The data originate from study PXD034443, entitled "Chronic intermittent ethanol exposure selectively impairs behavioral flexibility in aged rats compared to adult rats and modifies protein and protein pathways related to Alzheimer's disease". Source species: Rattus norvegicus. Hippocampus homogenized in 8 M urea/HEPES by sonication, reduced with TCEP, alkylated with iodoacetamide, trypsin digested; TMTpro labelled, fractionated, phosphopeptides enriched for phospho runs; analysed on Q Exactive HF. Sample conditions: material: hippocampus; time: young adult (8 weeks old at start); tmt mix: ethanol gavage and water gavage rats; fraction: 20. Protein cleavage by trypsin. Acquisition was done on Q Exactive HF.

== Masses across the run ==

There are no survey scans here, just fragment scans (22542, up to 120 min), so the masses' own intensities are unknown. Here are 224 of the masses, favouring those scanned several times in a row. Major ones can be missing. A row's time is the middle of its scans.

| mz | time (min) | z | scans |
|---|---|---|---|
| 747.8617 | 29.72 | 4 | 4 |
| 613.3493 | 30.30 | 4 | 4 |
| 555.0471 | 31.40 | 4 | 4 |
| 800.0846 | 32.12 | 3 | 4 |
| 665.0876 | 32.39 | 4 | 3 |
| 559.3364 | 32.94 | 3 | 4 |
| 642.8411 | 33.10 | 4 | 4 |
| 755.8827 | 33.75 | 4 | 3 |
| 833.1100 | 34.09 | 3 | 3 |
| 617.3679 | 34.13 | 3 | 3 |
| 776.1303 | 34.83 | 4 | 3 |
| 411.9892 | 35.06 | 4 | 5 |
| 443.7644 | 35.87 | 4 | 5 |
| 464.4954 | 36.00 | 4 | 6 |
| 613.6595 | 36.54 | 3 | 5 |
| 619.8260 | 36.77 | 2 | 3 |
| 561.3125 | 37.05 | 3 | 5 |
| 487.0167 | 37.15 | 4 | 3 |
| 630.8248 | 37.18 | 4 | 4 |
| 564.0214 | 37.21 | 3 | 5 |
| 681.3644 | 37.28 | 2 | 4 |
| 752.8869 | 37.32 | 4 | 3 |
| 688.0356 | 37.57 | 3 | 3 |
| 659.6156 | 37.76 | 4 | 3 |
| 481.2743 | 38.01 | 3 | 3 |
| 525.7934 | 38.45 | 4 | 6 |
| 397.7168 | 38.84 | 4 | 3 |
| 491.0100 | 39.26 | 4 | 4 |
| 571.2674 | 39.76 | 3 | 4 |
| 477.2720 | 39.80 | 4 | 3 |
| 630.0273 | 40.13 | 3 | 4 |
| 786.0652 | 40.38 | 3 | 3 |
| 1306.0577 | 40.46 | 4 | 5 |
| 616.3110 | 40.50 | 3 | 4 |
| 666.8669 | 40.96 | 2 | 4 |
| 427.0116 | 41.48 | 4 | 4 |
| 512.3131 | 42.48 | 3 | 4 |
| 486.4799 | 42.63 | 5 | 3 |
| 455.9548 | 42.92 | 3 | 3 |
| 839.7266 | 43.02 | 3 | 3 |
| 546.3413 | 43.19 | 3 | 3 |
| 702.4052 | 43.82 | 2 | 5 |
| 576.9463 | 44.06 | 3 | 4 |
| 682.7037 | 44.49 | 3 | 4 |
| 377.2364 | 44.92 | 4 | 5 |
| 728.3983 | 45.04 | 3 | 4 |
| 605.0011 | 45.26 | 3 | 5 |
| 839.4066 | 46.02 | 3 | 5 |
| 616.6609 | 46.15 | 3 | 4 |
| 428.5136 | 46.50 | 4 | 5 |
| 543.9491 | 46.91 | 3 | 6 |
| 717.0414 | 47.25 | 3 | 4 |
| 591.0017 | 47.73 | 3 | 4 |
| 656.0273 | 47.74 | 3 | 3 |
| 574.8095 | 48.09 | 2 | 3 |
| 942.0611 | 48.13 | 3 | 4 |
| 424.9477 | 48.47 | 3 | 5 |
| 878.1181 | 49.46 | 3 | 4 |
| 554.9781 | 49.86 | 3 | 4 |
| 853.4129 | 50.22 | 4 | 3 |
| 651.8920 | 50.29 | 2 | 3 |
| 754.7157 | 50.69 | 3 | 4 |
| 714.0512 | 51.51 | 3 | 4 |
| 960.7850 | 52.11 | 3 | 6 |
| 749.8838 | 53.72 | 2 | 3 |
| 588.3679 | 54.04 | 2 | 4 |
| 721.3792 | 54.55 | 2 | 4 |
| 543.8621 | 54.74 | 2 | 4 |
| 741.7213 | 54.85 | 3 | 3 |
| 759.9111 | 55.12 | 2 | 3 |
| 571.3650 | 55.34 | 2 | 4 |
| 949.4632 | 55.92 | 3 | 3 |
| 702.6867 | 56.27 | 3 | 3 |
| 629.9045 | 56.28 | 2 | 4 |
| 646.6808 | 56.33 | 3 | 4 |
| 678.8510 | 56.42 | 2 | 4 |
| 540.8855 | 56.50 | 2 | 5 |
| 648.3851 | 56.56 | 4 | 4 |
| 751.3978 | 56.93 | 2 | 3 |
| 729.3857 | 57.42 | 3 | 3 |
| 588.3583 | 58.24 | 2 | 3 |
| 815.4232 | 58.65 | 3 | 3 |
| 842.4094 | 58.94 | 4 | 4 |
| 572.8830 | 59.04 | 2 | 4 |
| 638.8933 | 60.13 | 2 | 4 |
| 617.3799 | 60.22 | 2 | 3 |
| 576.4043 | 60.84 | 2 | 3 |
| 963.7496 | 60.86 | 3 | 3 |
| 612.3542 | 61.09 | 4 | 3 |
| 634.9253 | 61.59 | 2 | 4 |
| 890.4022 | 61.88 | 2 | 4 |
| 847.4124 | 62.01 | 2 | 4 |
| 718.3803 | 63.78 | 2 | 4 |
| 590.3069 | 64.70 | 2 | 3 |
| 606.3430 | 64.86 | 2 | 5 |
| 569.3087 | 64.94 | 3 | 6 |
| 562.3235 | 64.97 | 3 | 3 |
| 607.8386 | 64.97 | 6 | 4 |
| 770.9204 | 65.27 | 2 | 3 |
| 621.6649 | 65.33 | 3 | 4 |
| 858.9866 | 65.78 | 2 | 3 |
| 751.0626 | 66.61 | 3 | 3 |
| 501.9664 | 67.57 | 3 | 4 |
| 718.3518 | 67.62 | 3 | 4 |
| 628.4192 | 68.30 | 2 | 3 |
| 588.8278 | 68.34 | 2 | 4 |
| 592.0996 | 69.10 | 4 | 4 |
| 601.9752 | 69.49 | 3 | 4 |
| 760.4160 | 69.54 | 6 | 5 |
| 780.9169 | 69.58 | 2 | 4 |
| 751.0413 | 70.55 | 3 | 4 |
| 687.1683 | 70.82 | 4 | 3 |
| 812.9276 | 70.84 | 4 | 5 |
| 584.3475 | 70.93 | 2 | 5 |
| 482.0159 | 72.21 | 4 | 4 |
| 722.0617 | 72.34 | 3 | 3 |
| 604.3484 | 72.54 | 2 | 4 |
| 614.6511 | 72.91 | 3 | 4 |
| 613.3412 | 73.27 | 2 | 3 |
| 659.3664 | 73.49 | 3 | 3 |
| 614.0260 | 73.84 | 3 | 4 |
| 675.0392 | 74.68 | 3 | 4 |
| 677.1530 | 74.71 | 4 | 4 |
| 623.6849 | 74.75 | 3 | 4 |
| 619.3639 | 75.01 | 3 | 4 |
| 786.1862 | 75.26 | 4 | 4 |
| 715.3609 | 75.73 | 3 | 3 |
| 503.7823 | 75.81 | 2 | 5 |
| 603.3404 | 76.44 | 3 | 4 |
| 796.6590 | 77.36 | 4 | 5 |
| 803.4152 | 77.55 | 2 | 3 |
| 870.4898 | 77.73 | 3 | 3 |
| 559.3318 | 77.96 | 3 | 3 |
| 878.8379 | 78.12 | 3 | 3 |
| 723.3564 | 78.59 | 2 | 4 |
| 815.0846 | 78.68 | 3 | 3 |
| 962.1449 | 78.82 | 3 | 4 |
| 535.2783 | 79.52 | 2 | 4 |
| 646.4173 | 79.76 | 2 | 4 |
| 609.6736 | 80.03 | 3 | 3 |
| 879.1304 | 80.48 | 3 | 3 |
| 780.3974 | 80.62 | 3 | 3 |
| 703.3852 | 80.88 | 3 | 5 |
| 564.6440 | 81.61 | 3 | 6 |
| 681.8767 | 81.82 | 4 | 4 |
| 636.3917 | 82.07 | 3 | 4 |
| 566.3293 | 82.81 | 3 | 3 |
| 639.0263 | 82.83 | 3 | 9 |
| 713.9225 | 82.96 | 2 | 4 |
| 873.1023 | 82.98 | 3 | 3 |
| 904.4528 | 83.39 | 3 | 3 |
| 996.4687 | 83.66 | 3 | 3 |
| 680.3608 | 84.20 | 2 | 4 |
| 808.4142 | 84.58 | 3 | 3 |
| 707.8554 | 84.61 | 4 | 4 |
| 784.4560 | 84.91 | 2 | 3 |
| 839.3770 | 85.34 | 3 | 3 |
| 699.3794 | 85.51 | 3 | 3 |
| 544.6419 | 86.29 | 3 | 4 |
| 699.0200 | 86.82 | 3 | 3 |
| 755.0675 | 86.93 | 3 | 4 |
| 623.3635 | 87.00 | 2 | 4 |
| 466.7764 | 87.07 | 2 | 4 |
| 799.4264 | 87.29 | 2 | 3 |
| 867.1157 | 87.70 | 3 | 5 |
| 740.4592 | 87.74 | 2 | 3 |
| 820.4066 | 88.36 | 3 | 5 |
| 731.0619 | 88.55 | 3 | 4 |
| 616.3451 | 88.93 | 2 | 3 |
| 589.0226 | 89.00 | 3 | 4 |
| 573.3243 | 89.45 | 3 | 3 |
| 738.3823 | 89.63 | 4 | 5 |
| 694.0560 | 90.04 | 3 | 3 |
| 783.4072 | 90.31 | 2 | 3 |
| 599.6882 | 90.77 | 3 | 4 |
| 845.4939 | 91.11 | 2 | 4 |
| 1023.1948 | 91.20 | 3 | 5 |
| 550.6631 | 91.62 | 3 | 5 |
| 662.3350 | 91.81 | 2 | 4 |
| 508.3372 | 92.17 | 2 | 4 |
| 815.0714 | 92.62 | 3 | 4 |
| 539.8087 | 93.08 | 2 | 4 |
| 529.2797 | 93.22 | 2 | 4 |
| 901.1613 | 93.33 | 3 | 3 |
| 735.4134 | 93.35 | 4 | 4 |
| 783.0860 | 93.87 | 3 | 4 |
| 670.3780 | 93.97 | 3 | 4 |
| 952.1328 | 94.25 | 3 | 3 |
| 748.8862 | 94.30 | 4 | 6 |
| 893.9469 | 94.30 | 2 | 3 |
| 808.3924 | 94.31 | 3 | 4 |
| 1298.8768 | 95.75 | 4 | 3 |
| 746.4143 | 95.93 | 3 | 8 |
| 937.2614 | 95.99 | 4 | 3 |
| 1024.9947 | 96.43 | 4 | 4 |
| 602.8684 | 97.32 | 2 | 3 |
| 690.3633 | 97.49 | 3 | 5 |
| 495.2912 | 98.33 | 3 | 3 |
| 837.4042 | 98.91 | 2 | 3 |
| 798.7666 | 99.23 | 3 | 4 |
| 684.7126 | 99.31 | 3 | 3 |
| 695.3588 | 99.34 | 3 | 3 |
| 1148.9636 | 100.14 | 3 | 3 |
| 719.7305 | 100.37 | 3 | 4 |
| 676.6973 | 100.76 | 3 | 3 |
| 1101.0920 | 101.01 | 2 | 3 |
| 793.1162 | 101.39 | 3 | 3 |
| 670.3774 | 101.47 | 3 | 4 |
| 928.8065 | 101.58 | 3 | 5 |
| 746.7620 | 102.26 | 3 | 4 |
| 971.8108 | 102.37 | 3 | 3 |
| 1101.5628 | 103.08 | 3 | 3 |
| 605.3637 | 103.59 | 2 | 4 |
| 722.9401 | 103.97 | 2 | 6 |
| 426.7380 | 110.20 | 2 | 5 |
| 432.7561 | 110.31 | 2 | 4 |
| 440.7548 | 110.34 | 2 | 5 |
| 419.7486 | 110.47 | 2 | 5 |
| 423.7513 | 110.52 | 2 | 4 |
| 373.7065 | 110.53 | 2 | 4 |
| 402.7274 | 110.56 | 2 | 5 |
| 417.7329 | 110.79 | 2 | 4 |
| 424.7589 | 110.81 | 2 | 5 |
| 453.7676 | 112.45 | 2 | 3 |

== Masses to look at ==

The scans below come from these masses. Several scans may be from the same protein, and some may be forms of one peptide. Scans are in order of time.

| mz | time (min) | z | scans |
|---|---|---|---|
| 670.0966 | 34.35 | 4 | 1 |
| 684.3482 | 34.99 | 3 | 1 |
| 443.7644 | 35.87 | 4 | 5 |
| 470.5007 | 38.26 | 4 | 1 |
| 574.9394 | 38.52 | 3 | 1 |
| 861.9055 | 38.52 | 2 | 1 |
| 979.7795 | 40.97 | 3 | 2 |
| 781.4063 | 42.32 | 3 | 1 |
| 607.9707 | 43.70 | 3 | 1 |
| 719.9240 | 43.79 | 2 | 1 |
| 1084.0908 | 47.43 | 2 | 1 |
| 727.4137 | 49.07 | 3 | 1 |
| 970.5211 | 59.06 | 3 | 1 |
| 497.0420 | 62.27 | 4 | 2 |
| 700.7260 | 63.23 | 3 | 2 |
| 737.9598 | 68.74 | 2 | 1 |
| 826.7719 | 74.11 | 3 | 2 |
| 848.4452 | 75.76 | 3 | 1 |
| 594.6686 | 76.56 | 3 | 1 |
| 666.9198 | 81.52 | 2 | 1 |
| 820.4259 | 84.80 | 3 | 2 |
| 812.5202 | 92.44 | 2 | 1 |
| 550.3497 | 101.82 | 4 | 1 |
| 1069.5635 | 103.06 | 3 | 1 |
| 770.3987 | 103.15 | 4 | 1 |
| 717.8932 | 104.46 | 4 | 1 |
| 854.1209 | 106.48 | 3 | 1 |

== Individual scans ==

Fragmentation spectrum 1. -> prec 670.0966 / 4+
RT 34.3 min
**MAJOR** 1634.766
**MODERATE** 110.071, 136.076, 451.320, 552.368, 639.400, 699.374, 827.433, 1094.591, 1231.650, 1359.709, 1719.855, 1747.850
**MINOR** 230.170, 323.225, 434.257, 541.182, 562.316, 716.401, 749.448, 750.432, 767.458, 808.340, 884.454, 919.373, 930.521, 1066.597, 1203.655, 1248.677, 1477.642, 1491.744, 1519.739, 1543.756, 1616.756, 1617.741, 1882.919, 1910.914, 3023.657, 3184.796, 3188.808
Matched peaks: imm(H) 110.07; imm(Y) 136.08; b1 434.26; y1 451.32; internal HQC(cam)D 541.18; y2 552.37; b3 562.32; y3 639.40; b4 699.37; y4-H2O 749.45; y4-NH3 750.43; y4 767.46; b5 827.43; b6 884.45; y5 930.52; a8 1066.60; b8 1094.59; a9 1203.66; b9 1231.65; b10 1359.71; a11 1491.74; b11 1519.74; b12-H2O 1616.76; b12-NH3 1617.74; b12 1634.77; a13 1719.86; b13 1747.85; a14 1882.92; b14 1910.91
Top hit: (tmtpro)-EAGHQGPLHQC(cam)DIYQSTK(tmtpro) 0.99

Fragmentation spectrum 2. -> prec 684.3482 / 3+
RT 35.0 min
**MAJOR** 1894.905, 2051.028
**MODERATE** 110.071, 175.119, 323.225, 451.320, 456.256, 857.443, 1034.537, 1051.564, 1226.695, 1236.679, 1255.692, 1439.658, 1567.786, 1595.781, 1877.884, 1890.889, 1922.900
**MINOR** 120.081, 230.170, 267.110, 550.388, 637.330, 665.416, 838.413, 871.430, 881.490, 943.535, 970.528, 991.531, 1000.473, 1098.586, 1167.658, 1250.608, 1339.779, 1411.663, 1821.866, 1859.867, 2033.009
Matched peaks: imm(F) 120.08; y1 175.12; y4 456.26; b3 637.33; y7-NH3 838.41; b5 871.43; b6 1000.47; y9-NH3 1034.54; y9 1051.56; y11-NH3 1250.61; a11 1567.79; b11 1595.78; parent 2051.03
Top hit: (tmtpro)-ATC(cam)FSEPVNREPPSR 0.90

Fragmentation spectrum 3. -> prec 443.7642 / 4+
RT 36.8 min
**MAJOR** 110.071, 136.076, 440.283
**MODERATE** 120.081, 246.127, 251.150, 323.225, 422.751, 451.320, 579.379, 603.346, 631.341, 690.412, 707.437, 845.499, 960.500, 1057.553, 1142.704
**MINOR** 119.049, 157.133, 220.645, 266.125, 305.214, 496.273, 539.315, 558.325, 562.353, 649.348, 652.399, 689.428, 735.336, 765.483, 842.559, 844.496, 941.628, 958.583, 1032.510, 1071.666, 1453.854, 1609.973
Matched peaks: imm(H) 110.07; imm(Y) 136.08; internal LH 251.15; internal HQ 266.13; cleaved tag 305.21; y4++ 422.75; a1 440.28; y1 451.32; y2-NH3 562.35; y2 579.38; a2 603.35; b2 631.34; y3-H2O 689.43; y3-NH3 690.41; y3 707.44; y4 844.50
Top hit: (tmtpro)-YYALLHQQK(tmtpro) 0.99

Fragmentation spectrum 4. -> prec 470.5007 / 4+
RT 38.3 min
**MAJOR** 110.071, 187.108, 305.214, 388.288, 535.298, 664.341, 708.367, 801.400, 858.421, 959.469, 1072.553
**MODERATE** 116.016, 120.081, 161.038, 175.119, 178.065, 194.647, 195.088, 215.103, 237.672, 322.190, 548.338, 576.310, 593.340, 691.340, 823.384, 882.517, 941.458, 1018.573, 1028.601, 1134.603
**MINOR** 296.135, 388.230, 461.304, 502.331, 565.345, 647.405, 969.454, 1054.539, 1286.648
Matched peaks: imm(H) 110.07; imm(F) 120.08; y1 175.12; internal DV-CO 187.11; internal GH 195.09; internal DV 215.10; internal TGH 296.14; cleaved tag 305.21; y3 388.23; y4 535.30; internal K(tmtpro)D 548.34; a2 565.35; b2-NH3 576.31; b2 593.34; internal K(tmtpro)DV 647.41; y5 664.34; b3-NH3 691.34; b3 708.37; y6 801.40; y7 858.42; y8-H2O 941.46; y8 959.47; y9-H2O 1054.54; y9 1072.55; y11 1286.65
Top hit: C(cam)K(tmtpro)DVLTGHEFNVR 0.99

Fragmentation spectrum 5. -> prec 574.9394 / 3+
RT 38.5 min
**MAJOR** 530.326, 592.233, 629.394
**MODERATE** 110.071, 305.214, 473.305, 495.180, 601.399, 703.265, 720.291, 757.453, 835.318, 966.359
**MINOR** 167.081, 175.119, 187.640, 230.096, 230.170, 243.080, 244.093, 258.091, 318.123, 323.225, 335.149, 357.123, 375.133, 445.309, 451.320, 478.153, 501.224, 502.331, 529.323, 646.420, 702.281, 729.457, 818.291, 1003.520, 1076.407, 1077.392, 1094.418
Matched peaks: y1 175.12; internal PC(cam)-CO 230.10; internal DQ 244.09; internal PC(cam) 258.09; cleaved tag 305.21; y2-NH3 318.12; y2 335.15; internal QMD 375.13; a2 445.31; b2 473.31; y3-NH3 478.15; y3 495.18; a3 502.33; b3 530.33; y4 592.23; a4 601.40; b4 629.39; y5-NH3 703.27; y5 720.29; a5 729.46; b5 757.45; y6-NH3 818.29; y6 835.32; y7 966.36; b7 1003.52; y8-H2O 1076.41; y8-NH3 1077.39; y8 1094.42
Top hit: (tmtpro)-PAGVQMDQPC(cam)C(cam)R 0.99

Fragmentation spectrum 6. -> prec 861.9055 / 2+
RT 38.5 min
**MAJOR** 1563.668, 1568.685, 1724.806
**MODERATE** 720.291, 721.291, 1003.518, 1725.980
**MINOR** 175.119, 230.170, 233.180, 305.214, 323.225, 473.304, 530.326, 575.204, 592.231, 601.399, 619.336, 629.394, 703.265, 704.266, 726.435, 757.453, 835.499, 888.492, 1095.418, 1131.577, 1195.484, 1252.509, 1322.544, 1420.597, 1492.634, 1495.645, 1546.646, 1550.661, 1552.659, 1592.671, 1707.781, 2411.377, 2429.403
Same neutral mass as scan 5, at another charge and at about the same time. Shared peaks include that scan's b2, b3, b4, b5, b7, y1, y4 and y5.
Matched peaks: y1 175.12; cleaved tag 305.21; b2 473.30; b3 530.33; y4-NH3 575.20; y4 592.23; a4 601.40; b4 629.39; y5-NH3 703.27; y5 720.29; b5 757.45; b6 888.49; b7 1003.52; b8 1131.58
Top hit: (tmtpro)-PAGVQMDQPC(cam)C(cam)R 0.99

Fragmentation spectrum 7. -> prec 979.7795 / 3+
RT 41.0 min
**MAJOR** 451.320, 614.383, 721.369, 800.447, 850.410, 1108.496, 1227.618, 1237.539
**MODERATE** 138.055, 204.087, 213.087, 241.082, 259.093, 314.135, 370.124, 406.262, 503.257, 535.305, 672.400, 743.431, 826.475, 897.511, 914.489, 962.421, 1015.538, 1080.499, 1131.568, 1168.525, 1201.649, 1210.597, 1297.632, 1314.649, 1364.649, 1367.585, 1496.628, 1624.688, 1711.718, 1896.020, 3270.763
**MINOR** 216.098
Matched peaks: internal PD 213.09; internal QS 216.10; internal EE-H2O 241.08; internal EE 259.09; internal PDT 314.14; b1 406.26; y1 451.32; b2 535.31; y2 614.38; b4 721.37; y3 743.43; y4 800.45; b5 850.41; y5 914.49; y6 1015.54; b7 1108.50; y8-NH3 1210.60; y8 1227.62; b8 1237.54; y9-NH3 1297.63; y9 1314.65
Top hit: (tmtpro)-TEGEEEEEEEQSPDTNGEYK(tmtpro) 0.99
Further peaks fit a co-eluting peptide: (tmtpro)-GGPGVATAANTAGGTSPVSSSSAASSPSSGR/3 at m/z 979.82, with y5 503.26; b5 672.40; y12 1080.50; b11 1201.65

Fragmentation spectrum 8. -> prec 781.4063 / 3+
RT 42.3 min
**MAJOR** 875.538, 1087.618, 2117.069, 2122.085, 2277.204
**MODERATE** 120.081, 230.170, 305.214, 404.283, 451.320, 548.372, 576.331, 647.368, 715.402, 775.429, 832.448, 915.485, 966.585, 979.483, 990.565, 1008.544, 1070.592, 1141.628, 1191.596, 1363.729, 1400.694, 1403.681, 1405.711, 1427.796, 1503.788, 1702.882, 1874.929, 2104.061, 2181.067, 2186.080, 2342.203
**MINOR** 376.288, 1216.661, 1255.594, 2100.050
Matched peaks: imm(F) 120.08; cleaved tag 305.21; a1 376.29; b1 404.28; y1 451.32; y2 548.37; b3 576.33; b4 647.37; b5 775.43; b6 832.45; y6 875.54; b7-CH4SO 915.49; b7 979.48; y7 990.57; y8-NH3 1070.59; y8 1087.62; b9-CH4SO 1191.60; y9 1216.66; b9 1255.59; y10 1363.73; b11-CH4SO 1403.68; y12-CH4SO 1503.79; y14-CH4SO 1702.88; y16-CH4SO 1874.93; parent 2342.20
Top hit: (tmtpro)-VGDAQGM(ox)FEPDGGGRPK(tmtpro) 0.99

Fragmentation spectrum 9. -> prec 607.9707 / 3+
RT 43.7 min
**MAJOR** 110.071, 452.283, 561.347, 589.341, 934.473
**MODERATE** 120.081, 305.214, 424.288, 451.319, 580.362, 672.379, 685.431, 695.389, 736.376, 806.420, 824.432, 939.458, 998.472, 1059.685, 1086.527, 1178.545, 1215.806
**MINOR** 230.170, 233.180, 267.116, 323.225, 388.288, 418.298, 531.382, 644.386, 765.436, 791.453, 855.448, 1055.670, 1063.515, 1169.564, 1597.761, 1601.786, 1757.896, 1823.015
Matched peaks: imm(H) 110.07; imm(F) 120.08; cleaved tag 305.21; a1 424.29; y1 451.32; b1 452.28; a2 561.35; y2 580.36; b2 589.34; b3-CH4SO 672.38; y3 695.39; b3 736.38; y4-H2O 806.42; y4 824.43; b5-CH4SO 934.47; y5 939.46; b5 998.47; b6-CH4SO 1063.52; y6 1086.53; y7-CH4SO 1169.56; b7-CH4SO 1178.55
Top hit: (tmtpro)-FHM(ox)FDEDEK(tmtpro) 0.99

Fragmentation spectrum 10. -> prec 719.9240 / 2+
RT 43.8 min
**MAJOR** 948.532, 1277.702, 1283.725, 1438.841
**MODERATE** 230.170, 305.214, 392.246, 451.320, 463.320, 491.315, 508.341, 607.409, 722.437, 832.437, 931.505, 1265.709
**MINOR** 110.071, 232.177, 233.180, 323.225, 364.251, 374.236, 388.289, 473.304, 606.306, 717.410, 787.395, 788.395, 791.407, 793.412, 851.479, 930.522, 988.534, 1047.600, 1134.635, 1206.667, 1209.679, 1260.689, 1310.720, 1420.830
Matched peaks: cleaved tag 305.21; a1 364.25; b1 392.25; y1 451.32; a2 463.32; b2-H2O 473.30; b2 491.32; y2 508.34; y3 607.41; b4 717.41; y4 722.44; b5 832.44; y5 851.48; y6-H2O 930.52; b6 931.51; y6 948.53; b7 988.53; y7 1047.60; parent 1438.84
Top hit: (tmtpro)-SVPEDVGK(tmtpro) 0.99

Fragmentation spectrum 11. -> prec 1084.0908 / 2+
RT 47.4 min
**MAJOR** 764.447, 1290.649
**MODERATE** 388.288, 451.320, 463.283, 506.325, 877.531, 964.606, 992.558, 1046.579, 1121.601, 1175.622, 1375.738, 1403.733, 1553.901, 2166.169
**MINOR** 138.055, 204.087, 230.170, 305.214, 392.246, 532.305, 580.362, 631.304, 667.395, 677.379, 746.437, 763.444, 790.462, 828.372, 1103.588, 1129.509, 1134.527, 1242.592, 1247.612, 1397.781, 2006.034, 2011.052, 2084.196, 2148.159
Matched peaks: cleaved tag 305.21; b1 392.25; y1 451.32; b2 463.28; y2 580.36; y3 667.40; internal K(tmtpro)ED 677.38; y4-H2O 746.44; y4 764.45; internal K(tmtpro)EDI 790.46; internal C(triox)K(tmtpro)ED 828.37; y5 877.53; y6 992.56; b4 1046.58; y7-H2O 1103.59; y7 1121.60; b5 1175.62; b6 1290.65; a7 1375.74; b7 1403.73; y8 1553.90
Top hit: (tmtpro)-SAC(triox)K(tmtpro)EDIPSEK(tmtpro) 0.90

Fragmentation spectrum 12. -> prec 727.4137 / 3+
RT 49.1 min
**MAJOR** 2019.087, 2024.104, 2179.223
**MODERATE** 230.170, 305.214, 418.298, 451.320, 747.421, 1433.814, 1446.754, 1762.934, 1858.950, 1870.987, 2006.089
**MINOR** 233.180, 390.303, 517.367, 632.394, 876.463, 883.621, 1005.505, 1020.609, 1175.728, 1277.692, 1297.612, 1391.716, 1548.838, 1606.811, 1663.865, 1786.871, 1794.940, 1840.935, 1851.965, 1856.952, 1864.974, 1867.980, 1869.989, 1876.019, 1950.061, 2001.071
Matched peaks: cleaved tag 305.21; a1 390.30; b1 418.30; y1 451.32; b2 517.37; b3 632.39; b4 747.42; b5 876.46; y2 883.62; b6 1005.51; y4 1175.73; b8 1297.61; y6 1433.81; y7 1548.84; y8 1663.87; y9 1762.93
Top hit: (tmtpro)-IVDDEEYEK(tmtpro)K(tmtpro) 0.99

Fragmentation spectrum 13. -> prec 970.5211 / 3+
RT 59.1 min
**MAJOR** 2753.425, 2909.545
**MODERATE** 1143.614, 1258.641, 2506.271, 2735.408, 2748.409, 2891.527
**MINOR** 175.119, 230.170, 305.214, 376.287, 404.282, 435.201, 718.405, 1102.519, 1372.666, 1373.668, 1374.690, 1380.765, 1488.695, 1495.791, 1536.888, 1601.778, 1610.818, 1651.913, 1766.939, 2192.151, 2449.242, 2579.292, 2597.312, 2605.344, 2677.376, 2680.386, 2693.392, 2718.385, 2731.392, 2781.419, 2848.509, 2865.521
Matched peaks: y1 175.12; cleaved tag 305.21; a1 376.29; b1 404.28; y3 435.20; b5 718.41; y6 1143.61; y7 1258.64; y8 1373.67; y9 1488.70; b10 1536.89; y10 1601.78; b11 1651.91; b12 1766.94; y13 2192.15; y16 2449.24; y17 2506.27; parent 2909.55
Top hit: (tmtpro)-VGGAEGTK(tmtpro)LDDDFK(tmtpro)EMER 0.99

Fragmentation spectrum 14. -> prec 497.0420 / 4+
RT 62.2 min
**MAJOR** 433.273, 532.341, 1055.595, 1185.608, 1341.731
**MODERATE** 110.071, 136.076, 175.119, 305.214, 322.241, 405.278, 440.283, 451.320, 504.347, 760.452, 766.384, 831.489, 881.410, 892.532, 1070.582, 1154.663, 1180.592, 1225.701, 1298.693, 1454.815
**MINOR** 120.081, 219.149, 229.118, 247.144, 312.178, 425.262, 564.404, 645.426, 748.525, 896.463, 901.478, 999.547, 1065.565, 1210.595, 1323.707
Matched peaks: no ion series assigned
Top hit: no confident match

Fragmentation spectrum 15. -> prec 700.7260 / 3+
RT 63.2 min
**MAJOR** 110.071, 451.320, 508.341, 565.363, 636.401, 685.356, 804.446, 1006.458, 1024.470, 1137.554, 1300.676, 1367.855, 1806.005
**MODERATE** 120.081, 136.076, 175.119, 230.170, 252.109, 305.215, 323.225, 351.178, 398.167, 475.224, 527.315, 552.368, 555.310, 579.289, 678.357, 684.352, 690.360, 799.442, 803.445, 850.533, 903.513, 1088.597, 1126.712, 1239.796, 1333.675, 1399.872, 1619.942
Matched peaks: imm(H) 110.07; b2 252.11; cleaved tag 305.22; b3 351.18; y1 451.32; b9-H2O++ 475.22; y2 508.34; y3 565.36; b5 579.29; y4 636.40; b6 678.36; y6 850.53; b10-H2O 1006.46; b10 1024.47; b11 1137.55; b13-H2O 1333.68
Top hit: NHVVEVSDSGLITIAGGK(tmtpro) 0.99

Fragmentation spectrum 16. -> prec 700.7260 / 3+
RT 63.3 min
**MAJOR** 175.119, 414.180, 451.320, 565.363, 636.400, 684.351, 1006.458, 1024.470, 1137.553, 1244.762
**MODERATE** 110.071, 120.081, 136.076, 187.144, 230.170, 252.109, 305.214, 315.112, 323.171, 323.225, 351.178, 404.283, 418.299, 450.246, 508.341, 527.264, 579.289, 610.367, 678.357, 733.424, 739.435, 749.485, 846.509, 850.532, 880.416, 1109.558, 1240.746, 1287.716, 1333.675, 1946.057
Same precursor as scan 15 and at about the same time. The peaks in common include that scan's b6, b10, b11, y1, y2, y3, y4 and y6.
Matched peaks: imm(H) 110.07; b2 252.11; cleaved tag 305.21; b3 351.18; b4 450.25; y1 451.32; y2 508.34; y3 565.36; b5 579.29; y4 636.40; b6 678.36; y5 749.49; y6 850.53; b8 880.42; b10-H2O 1006.46; b10 1024.47; a11 1109.56; b11 1137.55; b13-H2O 1333.68
Top hit: NHVVEVSDSGLITIAGGK(tmtpro) 0.99

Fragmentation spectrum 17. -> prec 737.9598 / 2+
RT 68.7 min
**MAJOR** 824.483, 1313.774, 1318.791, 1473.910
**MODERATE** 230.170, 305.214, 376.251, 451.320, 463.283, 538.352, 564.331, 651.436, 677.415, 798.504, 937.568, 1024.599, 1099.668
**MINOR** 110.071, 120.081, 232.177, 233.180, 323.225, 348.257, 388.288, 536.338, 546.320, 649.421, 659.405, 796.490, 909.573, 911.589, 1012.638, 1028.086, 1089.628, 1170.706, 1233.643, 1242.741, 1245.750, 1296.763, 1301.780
Matched peaks: imm(F) 120.08; cleaved tag 305.21; a1 348.26; b1 376.25; y1 451.32; b2 463.28; a3 536.34; y2 538.35; b3-H2O 546.32; b3 564.33; a4 649.42; y3 651.44; b4-H2O 659.41; b4 677.42; a5 796.49; y4 798.50; b5 824.48; a6 909.57; y5 911.59; b6 937.57; y6 1012.64; b7 1024.60; y7 1099.67
Top hit: (tmtpro)-ASTIFLSK(tmtpro) 0.99

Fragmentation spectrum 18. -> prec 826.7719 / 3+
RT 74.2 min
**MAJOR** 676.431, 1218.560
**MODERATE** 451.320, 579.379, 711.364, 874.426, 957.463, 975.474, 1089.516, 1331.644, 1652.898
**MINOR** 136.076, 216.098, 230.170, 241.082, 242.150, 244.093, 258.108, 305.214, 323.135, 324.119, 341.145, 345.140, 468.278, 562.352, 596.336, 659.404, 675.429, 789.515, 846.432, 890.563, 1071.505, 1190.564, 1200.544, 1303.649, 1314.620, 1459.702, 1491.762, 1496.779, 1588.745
Matched peaks: imm(Y) 136.08; internal TN 216.10; internal LQ 242.15; internal QD 244.09; internal QE 258.11; cleaved tag 305.21; internal TNE 345.14; y1 451.32; b1 468.28; y2-NH3 562.35; y2 579.38; b2 596.34; y3-NH3 659.40; y3 676.43; b3 711.36; y4 789.52; a4 846.43; b4 874.43; y5 890.56; b5-H2O 957.46; b5 975.47; b6-H2O 1071.51; b6 1089.52; a7 1190.56; b7-H2O 1200.54; b7 1218.56; a8 1303.65; b8-NH3 1314.62; b8 1331.64; b9 1459.70; b10 1588.75
Top hit: (tmtpro)-YQDYTNELQETLPQK(tmtpro) 0.99

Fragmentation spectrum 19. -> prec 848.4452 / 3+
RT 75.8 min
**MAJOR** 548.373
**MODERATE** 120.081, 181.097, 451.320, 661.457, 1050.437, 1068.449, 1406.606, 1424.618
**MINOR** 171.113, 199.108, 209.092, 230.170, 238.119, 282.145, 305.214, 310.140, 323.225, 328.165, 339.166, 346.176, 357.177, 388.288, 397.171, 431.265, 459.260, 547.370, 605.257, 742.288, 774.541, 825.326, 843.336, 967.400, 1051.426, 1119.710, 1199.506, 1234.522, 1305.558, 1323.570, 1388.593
Matched peaks: imm(F) 120.08; internal TP-CO 171.11; internal TP-H2O 181.10; internal TP 199.11; b2-NH3 209.09; cleaved tag 305.21; internal PPD 310.14; internal PTF-H2O 328.17; internal PTF 346.18; internal TPSA 357.18; internal PPDS 397.17; y1 451.32; internal PTFI 459.26; y2 548.37; b6-NH3 605.26; y3 661.46; y4 774.54; b9 967.40; b10-H2O 1050.44; b10-NH3 1051.43; b10 1068.45; y7 1119.71; b12-H2O 1234.52; b13-H2O 1305.56; b13 1323.57; b14-H2O 1406.61; b14 1424.62
Top hit: QPPPDSSEETPSATPTFIIPK(tmtpro) 0.90

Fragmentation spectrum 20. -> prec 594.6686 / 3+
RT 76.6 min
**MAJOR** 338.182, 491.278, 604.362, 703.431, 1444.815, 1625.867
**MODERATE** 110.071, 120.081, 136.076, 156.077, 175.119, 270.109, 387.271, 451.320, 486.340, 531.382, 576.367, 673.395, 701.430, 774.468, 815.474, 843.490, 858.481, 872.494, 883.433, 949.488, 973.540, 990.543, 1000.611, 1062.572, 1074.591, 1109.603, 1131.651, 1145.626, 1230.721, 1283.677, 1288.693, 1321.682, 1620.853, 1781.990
Matched peaks: imm(Y) 136.08; y1 175.12; y2 338.18; b3 673.40; y7 883.43; b6 1000.61; y9 1109.60; b7 1131.65; b8 1230.72; y11 1321.68; b10 1444.82; parent 1781.99
Top hit: (tmtpro)-RPDLLTMVVDYR 0.99

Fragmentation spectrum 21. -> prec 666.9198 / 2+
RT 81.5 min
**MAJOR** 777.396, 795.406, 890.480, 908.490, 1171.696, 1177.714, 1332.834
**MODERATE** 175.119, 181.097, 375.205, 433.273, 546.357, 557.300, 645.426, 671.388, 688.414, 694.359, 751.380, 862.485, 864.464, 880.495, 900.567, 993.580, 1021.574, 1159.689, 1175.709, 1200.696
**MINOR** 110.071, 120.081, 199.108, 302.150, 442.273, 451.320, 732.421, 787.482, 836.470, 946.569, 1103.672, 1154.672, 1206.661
Matched peaks: imm(F) 120.08; y1 175.12; b1 433.27; y8-NH3++ 442.27; b2 546.36; b3 645.43; y6-NH3 671.39; y6 688.41; y7 787.48; y8 900.57; b6 946.57; parent 1332.83
Top hit: (tmtpro)-QLVPFGLVR 0.90

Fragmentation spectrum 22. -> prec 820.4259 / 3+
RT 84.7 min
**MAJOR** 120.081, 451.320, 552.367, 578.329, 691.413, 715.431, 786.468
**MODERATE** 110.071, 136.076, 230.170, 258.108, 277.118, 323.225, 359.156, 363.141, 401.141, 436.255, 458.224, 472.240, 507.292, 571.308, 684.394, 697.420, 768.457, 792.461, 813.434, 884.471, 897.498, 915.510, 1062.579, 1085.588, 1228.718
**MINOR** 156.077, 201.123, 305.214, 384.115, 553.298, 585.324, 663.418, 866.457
Matched peaks: imm(F) 120.08; imm(Y) 136.08; b2 201.12; internal EQ 258.11; internal FE 277.12; cleaved tag 305.21; internal TEQ 359.16; internal NNGD 401.14; y1 451.32; b4 458.22; internal TEQL 472.24; y2 552.37; b5-H2O 553.30; b5 571.31; b6 684.39; y3-H2O 697.42; y3 715.43; y4-H2O 768.46; y4 786.47; b7 813.43; b8-H2O 866.46; b8 884.47; y5-H2O 897.50; y5 915.51; y6 1062.58
Top hit: VTEQLIEAINNGDFEAYTK(tmtpro) 0.99

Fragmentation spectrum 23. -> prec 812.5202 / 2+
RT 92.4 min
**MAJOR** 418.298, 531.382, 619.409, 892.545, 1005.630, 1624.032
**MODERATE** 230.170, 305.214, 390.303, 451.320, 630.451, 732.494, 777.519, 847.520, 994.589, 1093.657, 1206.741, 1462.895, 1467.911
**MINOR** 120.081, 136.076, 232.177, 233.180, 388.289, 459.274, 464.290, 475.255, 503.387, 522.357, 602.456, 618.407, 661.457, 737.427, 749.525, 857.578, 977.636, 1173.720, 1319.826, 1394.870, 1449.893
Matched peaks: imm(F) 120.08; cleaved tag 305.21; a1 390.30; b1 418.30; y1 451.32; internal LVFD 475.26; a2 503.39; y2 522.36; b2 531.38; a3 602.46; y3 619.41; b3 630.45; y4 732.49; a4 749.53; b4 777.52; y5 847.52; b5 892.55; a6 977.64; y6 994.59; b6 1005.63; y7 1093.66; b8 1173.72; y8 1206.74; parent 1624.03
Top hit: (tmtpro)-ILVFDIPAK(tmtpro) 0.99

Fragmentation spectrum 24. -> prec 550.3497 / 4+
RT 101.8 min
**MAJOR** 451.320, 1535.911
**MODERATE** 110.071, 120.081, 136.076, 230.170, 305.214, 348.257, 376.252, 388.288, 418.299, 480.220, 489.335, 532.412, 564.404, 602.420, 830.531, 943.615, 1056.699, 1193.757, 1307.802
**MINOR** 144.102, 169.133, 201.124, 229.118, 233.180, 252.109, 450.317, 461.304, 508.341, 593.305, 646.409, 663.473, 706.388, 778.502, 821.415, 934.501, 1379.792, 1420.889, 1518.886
Matched peaks: imm(H) 110.07; internal LD-CO 201.12; internal LD 229.12; internal HN 252.11; cleaved tag 305.21; a1 348.26; b1 376.25; y1 451.32; internal HNID 480.22; b2 489.34; b3 602.42; y3 663.47; y4 778.50; b5 830.53; b6 943.62; b7 1056.70; b8 1193.76; b9 1307.80; b10 1420.89; b11-NH3 1518.89; b11 1535.91
Top hit: (tmtpro)-ALILDIIHNIDIVK(tmtpro) 0.98

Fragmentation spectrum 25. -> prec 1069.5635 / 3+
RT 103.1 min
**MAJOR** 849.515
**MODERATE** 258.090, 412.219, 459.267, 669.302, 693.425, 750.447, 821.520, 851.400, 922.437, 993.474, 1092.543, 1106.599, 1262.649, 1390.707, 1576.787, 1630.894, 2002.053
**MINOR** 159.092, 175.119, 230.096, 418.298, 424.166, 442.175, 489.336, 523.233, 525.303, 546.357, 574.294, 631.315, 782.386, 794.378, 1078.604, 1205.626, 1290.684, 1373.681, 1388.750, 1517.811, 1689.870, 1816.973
Matched peaks: imm(W) 159.09; y1 175.12; internal PC(cam)-CO 230.10; internal PC(cam) 258.09; internal PSVQ 412.22; b1 418.30; internal PC(cam)PS 442.18; y4 459.27; b2 489.34; internal PSVQL 525.30; b3 546.36; y5 574.29; y6 631.32; internal PC(cam)PSVQ 669.30; b4 693.43; b5 750.45; y7 794.38; a6 821.52; b6 849.52; y8 851.40; y9 922.44; y10 993.47; a8 1078.60; y11 1092.54; b8 1106.60; y12 1205.63; y13 1262.65; b10 1290.68; y14-NH3 1373.68; y14 1390.71; b12 1517.81; y15 1576.79; b13 1630.89; y16 1689.87; b14 1816.97; b16 2002.05
Top hit: (tmtpro)-IAGFGVPC(cam)PSVQLWQGIVAAGYGN(deam)GQVR 0.99

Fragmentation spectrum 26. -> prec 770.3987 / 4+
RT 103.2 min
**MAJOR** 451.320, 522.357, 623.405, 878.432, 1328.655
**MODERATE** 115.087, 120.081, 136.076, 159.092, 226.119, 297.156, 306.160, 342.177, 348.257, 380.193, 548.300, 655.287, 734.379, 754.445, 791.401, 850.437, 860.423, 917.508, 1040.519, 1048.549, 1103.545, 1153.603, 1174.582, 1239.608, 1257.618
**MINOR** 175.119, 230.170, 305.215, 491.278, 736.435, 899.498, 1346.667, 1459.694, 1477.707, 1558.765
Matched peaks: imm(Y) 136.08; imm(W) 159.09; internal PQ 226.12; internal PQA 297.16; cleaved tag 305.22; internal LNN 342.18; y1 451.32; b2 491.28; y2 522.36; b3 548.30; y3 623.41; b4 734.38; y4-H2O 736.44; y4 754.45; b5 791.40; a6 850.44; b6-H2O 860.42; b6 878.43; y5-H2O 899.50; y5 917.51; y6 1048.55; b8 1103.55; b9 1174.58; b10-H2O 1257.62; b11-H2O 1328.66; b11 1346.67; b12-H2O 1459.69; b12 1477.71; b13-H2O 1558.77
Top hit: (tmtpro)-GEGWGSPQATAMVLNNLMYMTAK(tmtpro) 0.99

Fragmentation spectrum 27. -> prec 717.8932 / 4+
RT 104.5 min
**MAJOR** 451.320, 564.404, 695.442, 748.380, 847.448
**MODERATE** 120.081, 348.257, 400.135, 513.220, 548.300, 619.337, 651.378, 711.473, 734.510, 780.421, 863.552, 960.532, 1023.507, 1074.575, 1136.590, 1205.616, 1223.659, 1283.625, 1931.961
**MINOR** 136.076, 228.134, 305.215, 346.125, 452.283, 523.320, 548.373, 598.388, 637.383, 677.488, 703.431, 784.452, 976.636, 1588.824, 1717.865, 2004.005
Matched peaks: internal IN 228.13; cleaved tag 305.22; internal SEE 346.13; y1 451.32; b2 548.30; y2 564.40; b3 619.34; y3 677.49; y4 734.51; b4 748.38; b5 847.45; y5 863.55; b6 960.53; y6 976.64; b7 1074.58; b8 1205.62
Top hit: (tmtpro)-NEAEVINMSEELTQLEGILK(tmtpro) 0.99

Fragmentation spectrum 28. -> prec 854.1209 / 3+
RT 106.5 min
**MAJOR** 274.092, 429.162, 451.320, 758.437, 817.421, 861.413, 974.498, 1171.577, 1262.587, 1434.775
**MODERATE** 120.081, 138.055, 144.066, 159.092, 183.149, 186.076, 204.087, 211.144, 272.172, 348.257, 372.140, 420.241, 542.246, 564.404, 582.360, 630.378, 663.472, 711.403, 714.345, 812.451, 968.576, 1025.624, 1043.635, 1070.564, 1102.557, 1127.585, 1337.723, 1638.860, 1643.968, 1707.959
Matched peaks: imm(F) 120.08; b1 420.24; y1 451.32; y2 582.36; y3 711.40; b3 714.35; y4 812.45; b4 861.41; b5 974.50; b6 1102.56; b7 1262.59
Top hit: (tmtpro)-DYMFLQC(cam)ILFITEMK(tmtpro) 0.99

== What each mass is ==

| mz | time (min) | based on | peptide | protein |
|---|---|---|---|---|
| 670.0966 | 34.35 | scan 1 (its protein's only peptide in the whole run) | (tmtpro)-EAGHQGPLHQC(cam)DIYQSTK(tmtpro) | Ace (rests on one peptide) |
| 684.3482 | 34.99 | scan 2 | (tmtpro)-ATC(cam)FSEPVNREPPSR | Gpd2 |
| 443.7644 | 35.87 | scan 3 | (tmtpro)-YYALLHQQK(tmtpro) | Slc8a2 |
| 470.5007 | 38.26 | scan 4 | C(cam)K(tmtpro)DVLTGHEFNVR | Gpd2 |
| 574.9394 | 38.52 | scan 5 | (tmtpro)-PAGVQMDQPC(cam)C(cam)R | Sh3gl2 |
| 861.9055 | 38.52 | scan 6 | (tmtpro)-PAGVQMDQPC(cam)C(cam)R | Sh3gl2 |
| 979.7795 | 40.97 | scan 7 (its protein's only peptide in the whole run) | (tmtpro)-TEGEEEEEEEQSPDTNGEYK(tmtpro) | G22p1 (rests on one peptide) |
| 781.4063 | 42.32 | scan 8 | (tmtpro)-VGDAQGM(ox)FEPDGGGRPK(tmtpro) | Slc8a2 |
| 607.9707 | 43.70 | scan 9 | (tmtpro)-FHM(ox)FDEDEK(tmtpro) | Gpd2 |
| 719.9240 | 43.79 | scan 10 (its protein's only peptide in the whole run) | (tmtpro)-SVPEDVGK(tmtpro) | Sgtb (rests on one peptide) |
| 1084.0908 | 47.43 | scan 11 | (tmtpro)-SAC(triox)K(tmtpro)EDIPSEK(tmtpro) | Pea15 |
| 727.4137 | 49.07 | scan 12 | (tmtpro)-IVDDEEYEK(tmtpro)K(tmtpro) | Slc8a2 |
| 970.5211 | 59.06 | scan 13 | (tmtpro)-VGGAEGTK(tmtpro)LDDDFK(tmtpro)EMER | Sh3gl2 |
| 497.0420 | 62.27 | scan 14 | unknown | - |
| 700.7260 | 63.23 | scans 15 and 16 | NHVVEVSDSGLITIAGGK(tmtpro) | Gpd2 |
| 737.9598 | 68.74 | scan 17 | (tmtpro)-ASTIFLSK(tmtpro) | Ccny |
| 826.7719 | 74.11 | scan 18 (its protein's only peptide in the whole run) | (tmtpro)-YQDYTNELQETLPQK(tmtpro) | Tbk1 (rests on one peptide) |
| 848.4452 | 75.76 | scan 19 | QPPPDSSEETPSATPTFIIPK(tmtpro) | Ptpa |
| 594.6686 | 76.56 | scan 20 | (tmtpro)-RPDLLTMVVDYR | Pea15 |
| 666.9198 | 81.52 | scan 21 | (tmtpro)-QLVPFGLVR | Fdxr |
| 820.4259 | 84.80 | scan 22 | VTEQLIEAINNGDFEAYTK(tmtpro) | Camk2d |
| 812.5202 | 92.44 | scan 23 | (tmtpro)-ILVFDIPAK(tmtpro) | Wdr54 |
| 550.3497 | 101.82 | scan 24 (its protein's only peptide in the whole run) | (tmtpro)-ALILDIIHNIDIVK(tmtpro) | Cytoplasmic dynein 2 heavy chain 1 (A6JN23) (rests on one peptide) |
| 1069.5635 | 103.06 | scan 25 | (tmtpro)-IAGFGVPC(cam)PSVQLWQGIVAAGYGN(deam)GQVR | Wdr54 |
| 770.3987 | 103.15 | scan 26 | (tmtpro)-GEGWGSPQATAMVLNNLMYMTAK(tmtpro) | Fryl |
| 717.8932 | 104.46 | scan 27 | (tmtpro)-NEAEVINMSEELTQLEGILK(tmtpro) | Fryl |
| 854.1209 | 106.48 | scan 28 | (tmtpro)-DYMFLQC(cam)ILFITEMK(tmtpro) | Ptpa |

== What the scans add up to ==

- Scans 2, 4, 9, 15 and 16: 4 peptides of Glycerol-3-phosphate dehydrogenase, mitochondrial (Gpd2, P35571). These scans cover residues 43-57, 270-282, 419-436 and 632-640 of its 727 residues.
- Scans 3, 8 and 12: 3 peptides of Sodium/calcium exchanger 2 (Slc8a2, P48768). These scans cover residues 340-348, 487-503 and 595-604 of its 921 residues.
- Scans 5, 6 and 13: 2 peptides of Endophilin-A1 (Sh3gl2, O35179). These scans cover residues 21-38 and 285-296 of its 352 residues.
- Scans 11 and 20: 2 peptides of Astrocytic phosphoprotein PEA-15 (Pea15, Q5U318). These scans cover residues 25-35 and 72-83 of its 130 residues.
- Scans 19 and 28: 2 peptides of Serine/threonine-protein phosphatase 2A activator (Ptpa, A0A8I6ASU9). These scans cover residues 7-27 and 208-222 of its 281 residues.
- Scans 23 and 25: 2 peptides of WD repeat domain 54 (Wdr54, D3ZX63). These scans cover residues 142-150 and 208-235 of its 334 residues.
- Scans 26 and 27: 2 peptides of FRY like transcription coactivator (Fryl, D3ZQY4). These scans cover residues 1465-1487 and 2966-2985 of its 3118 residues.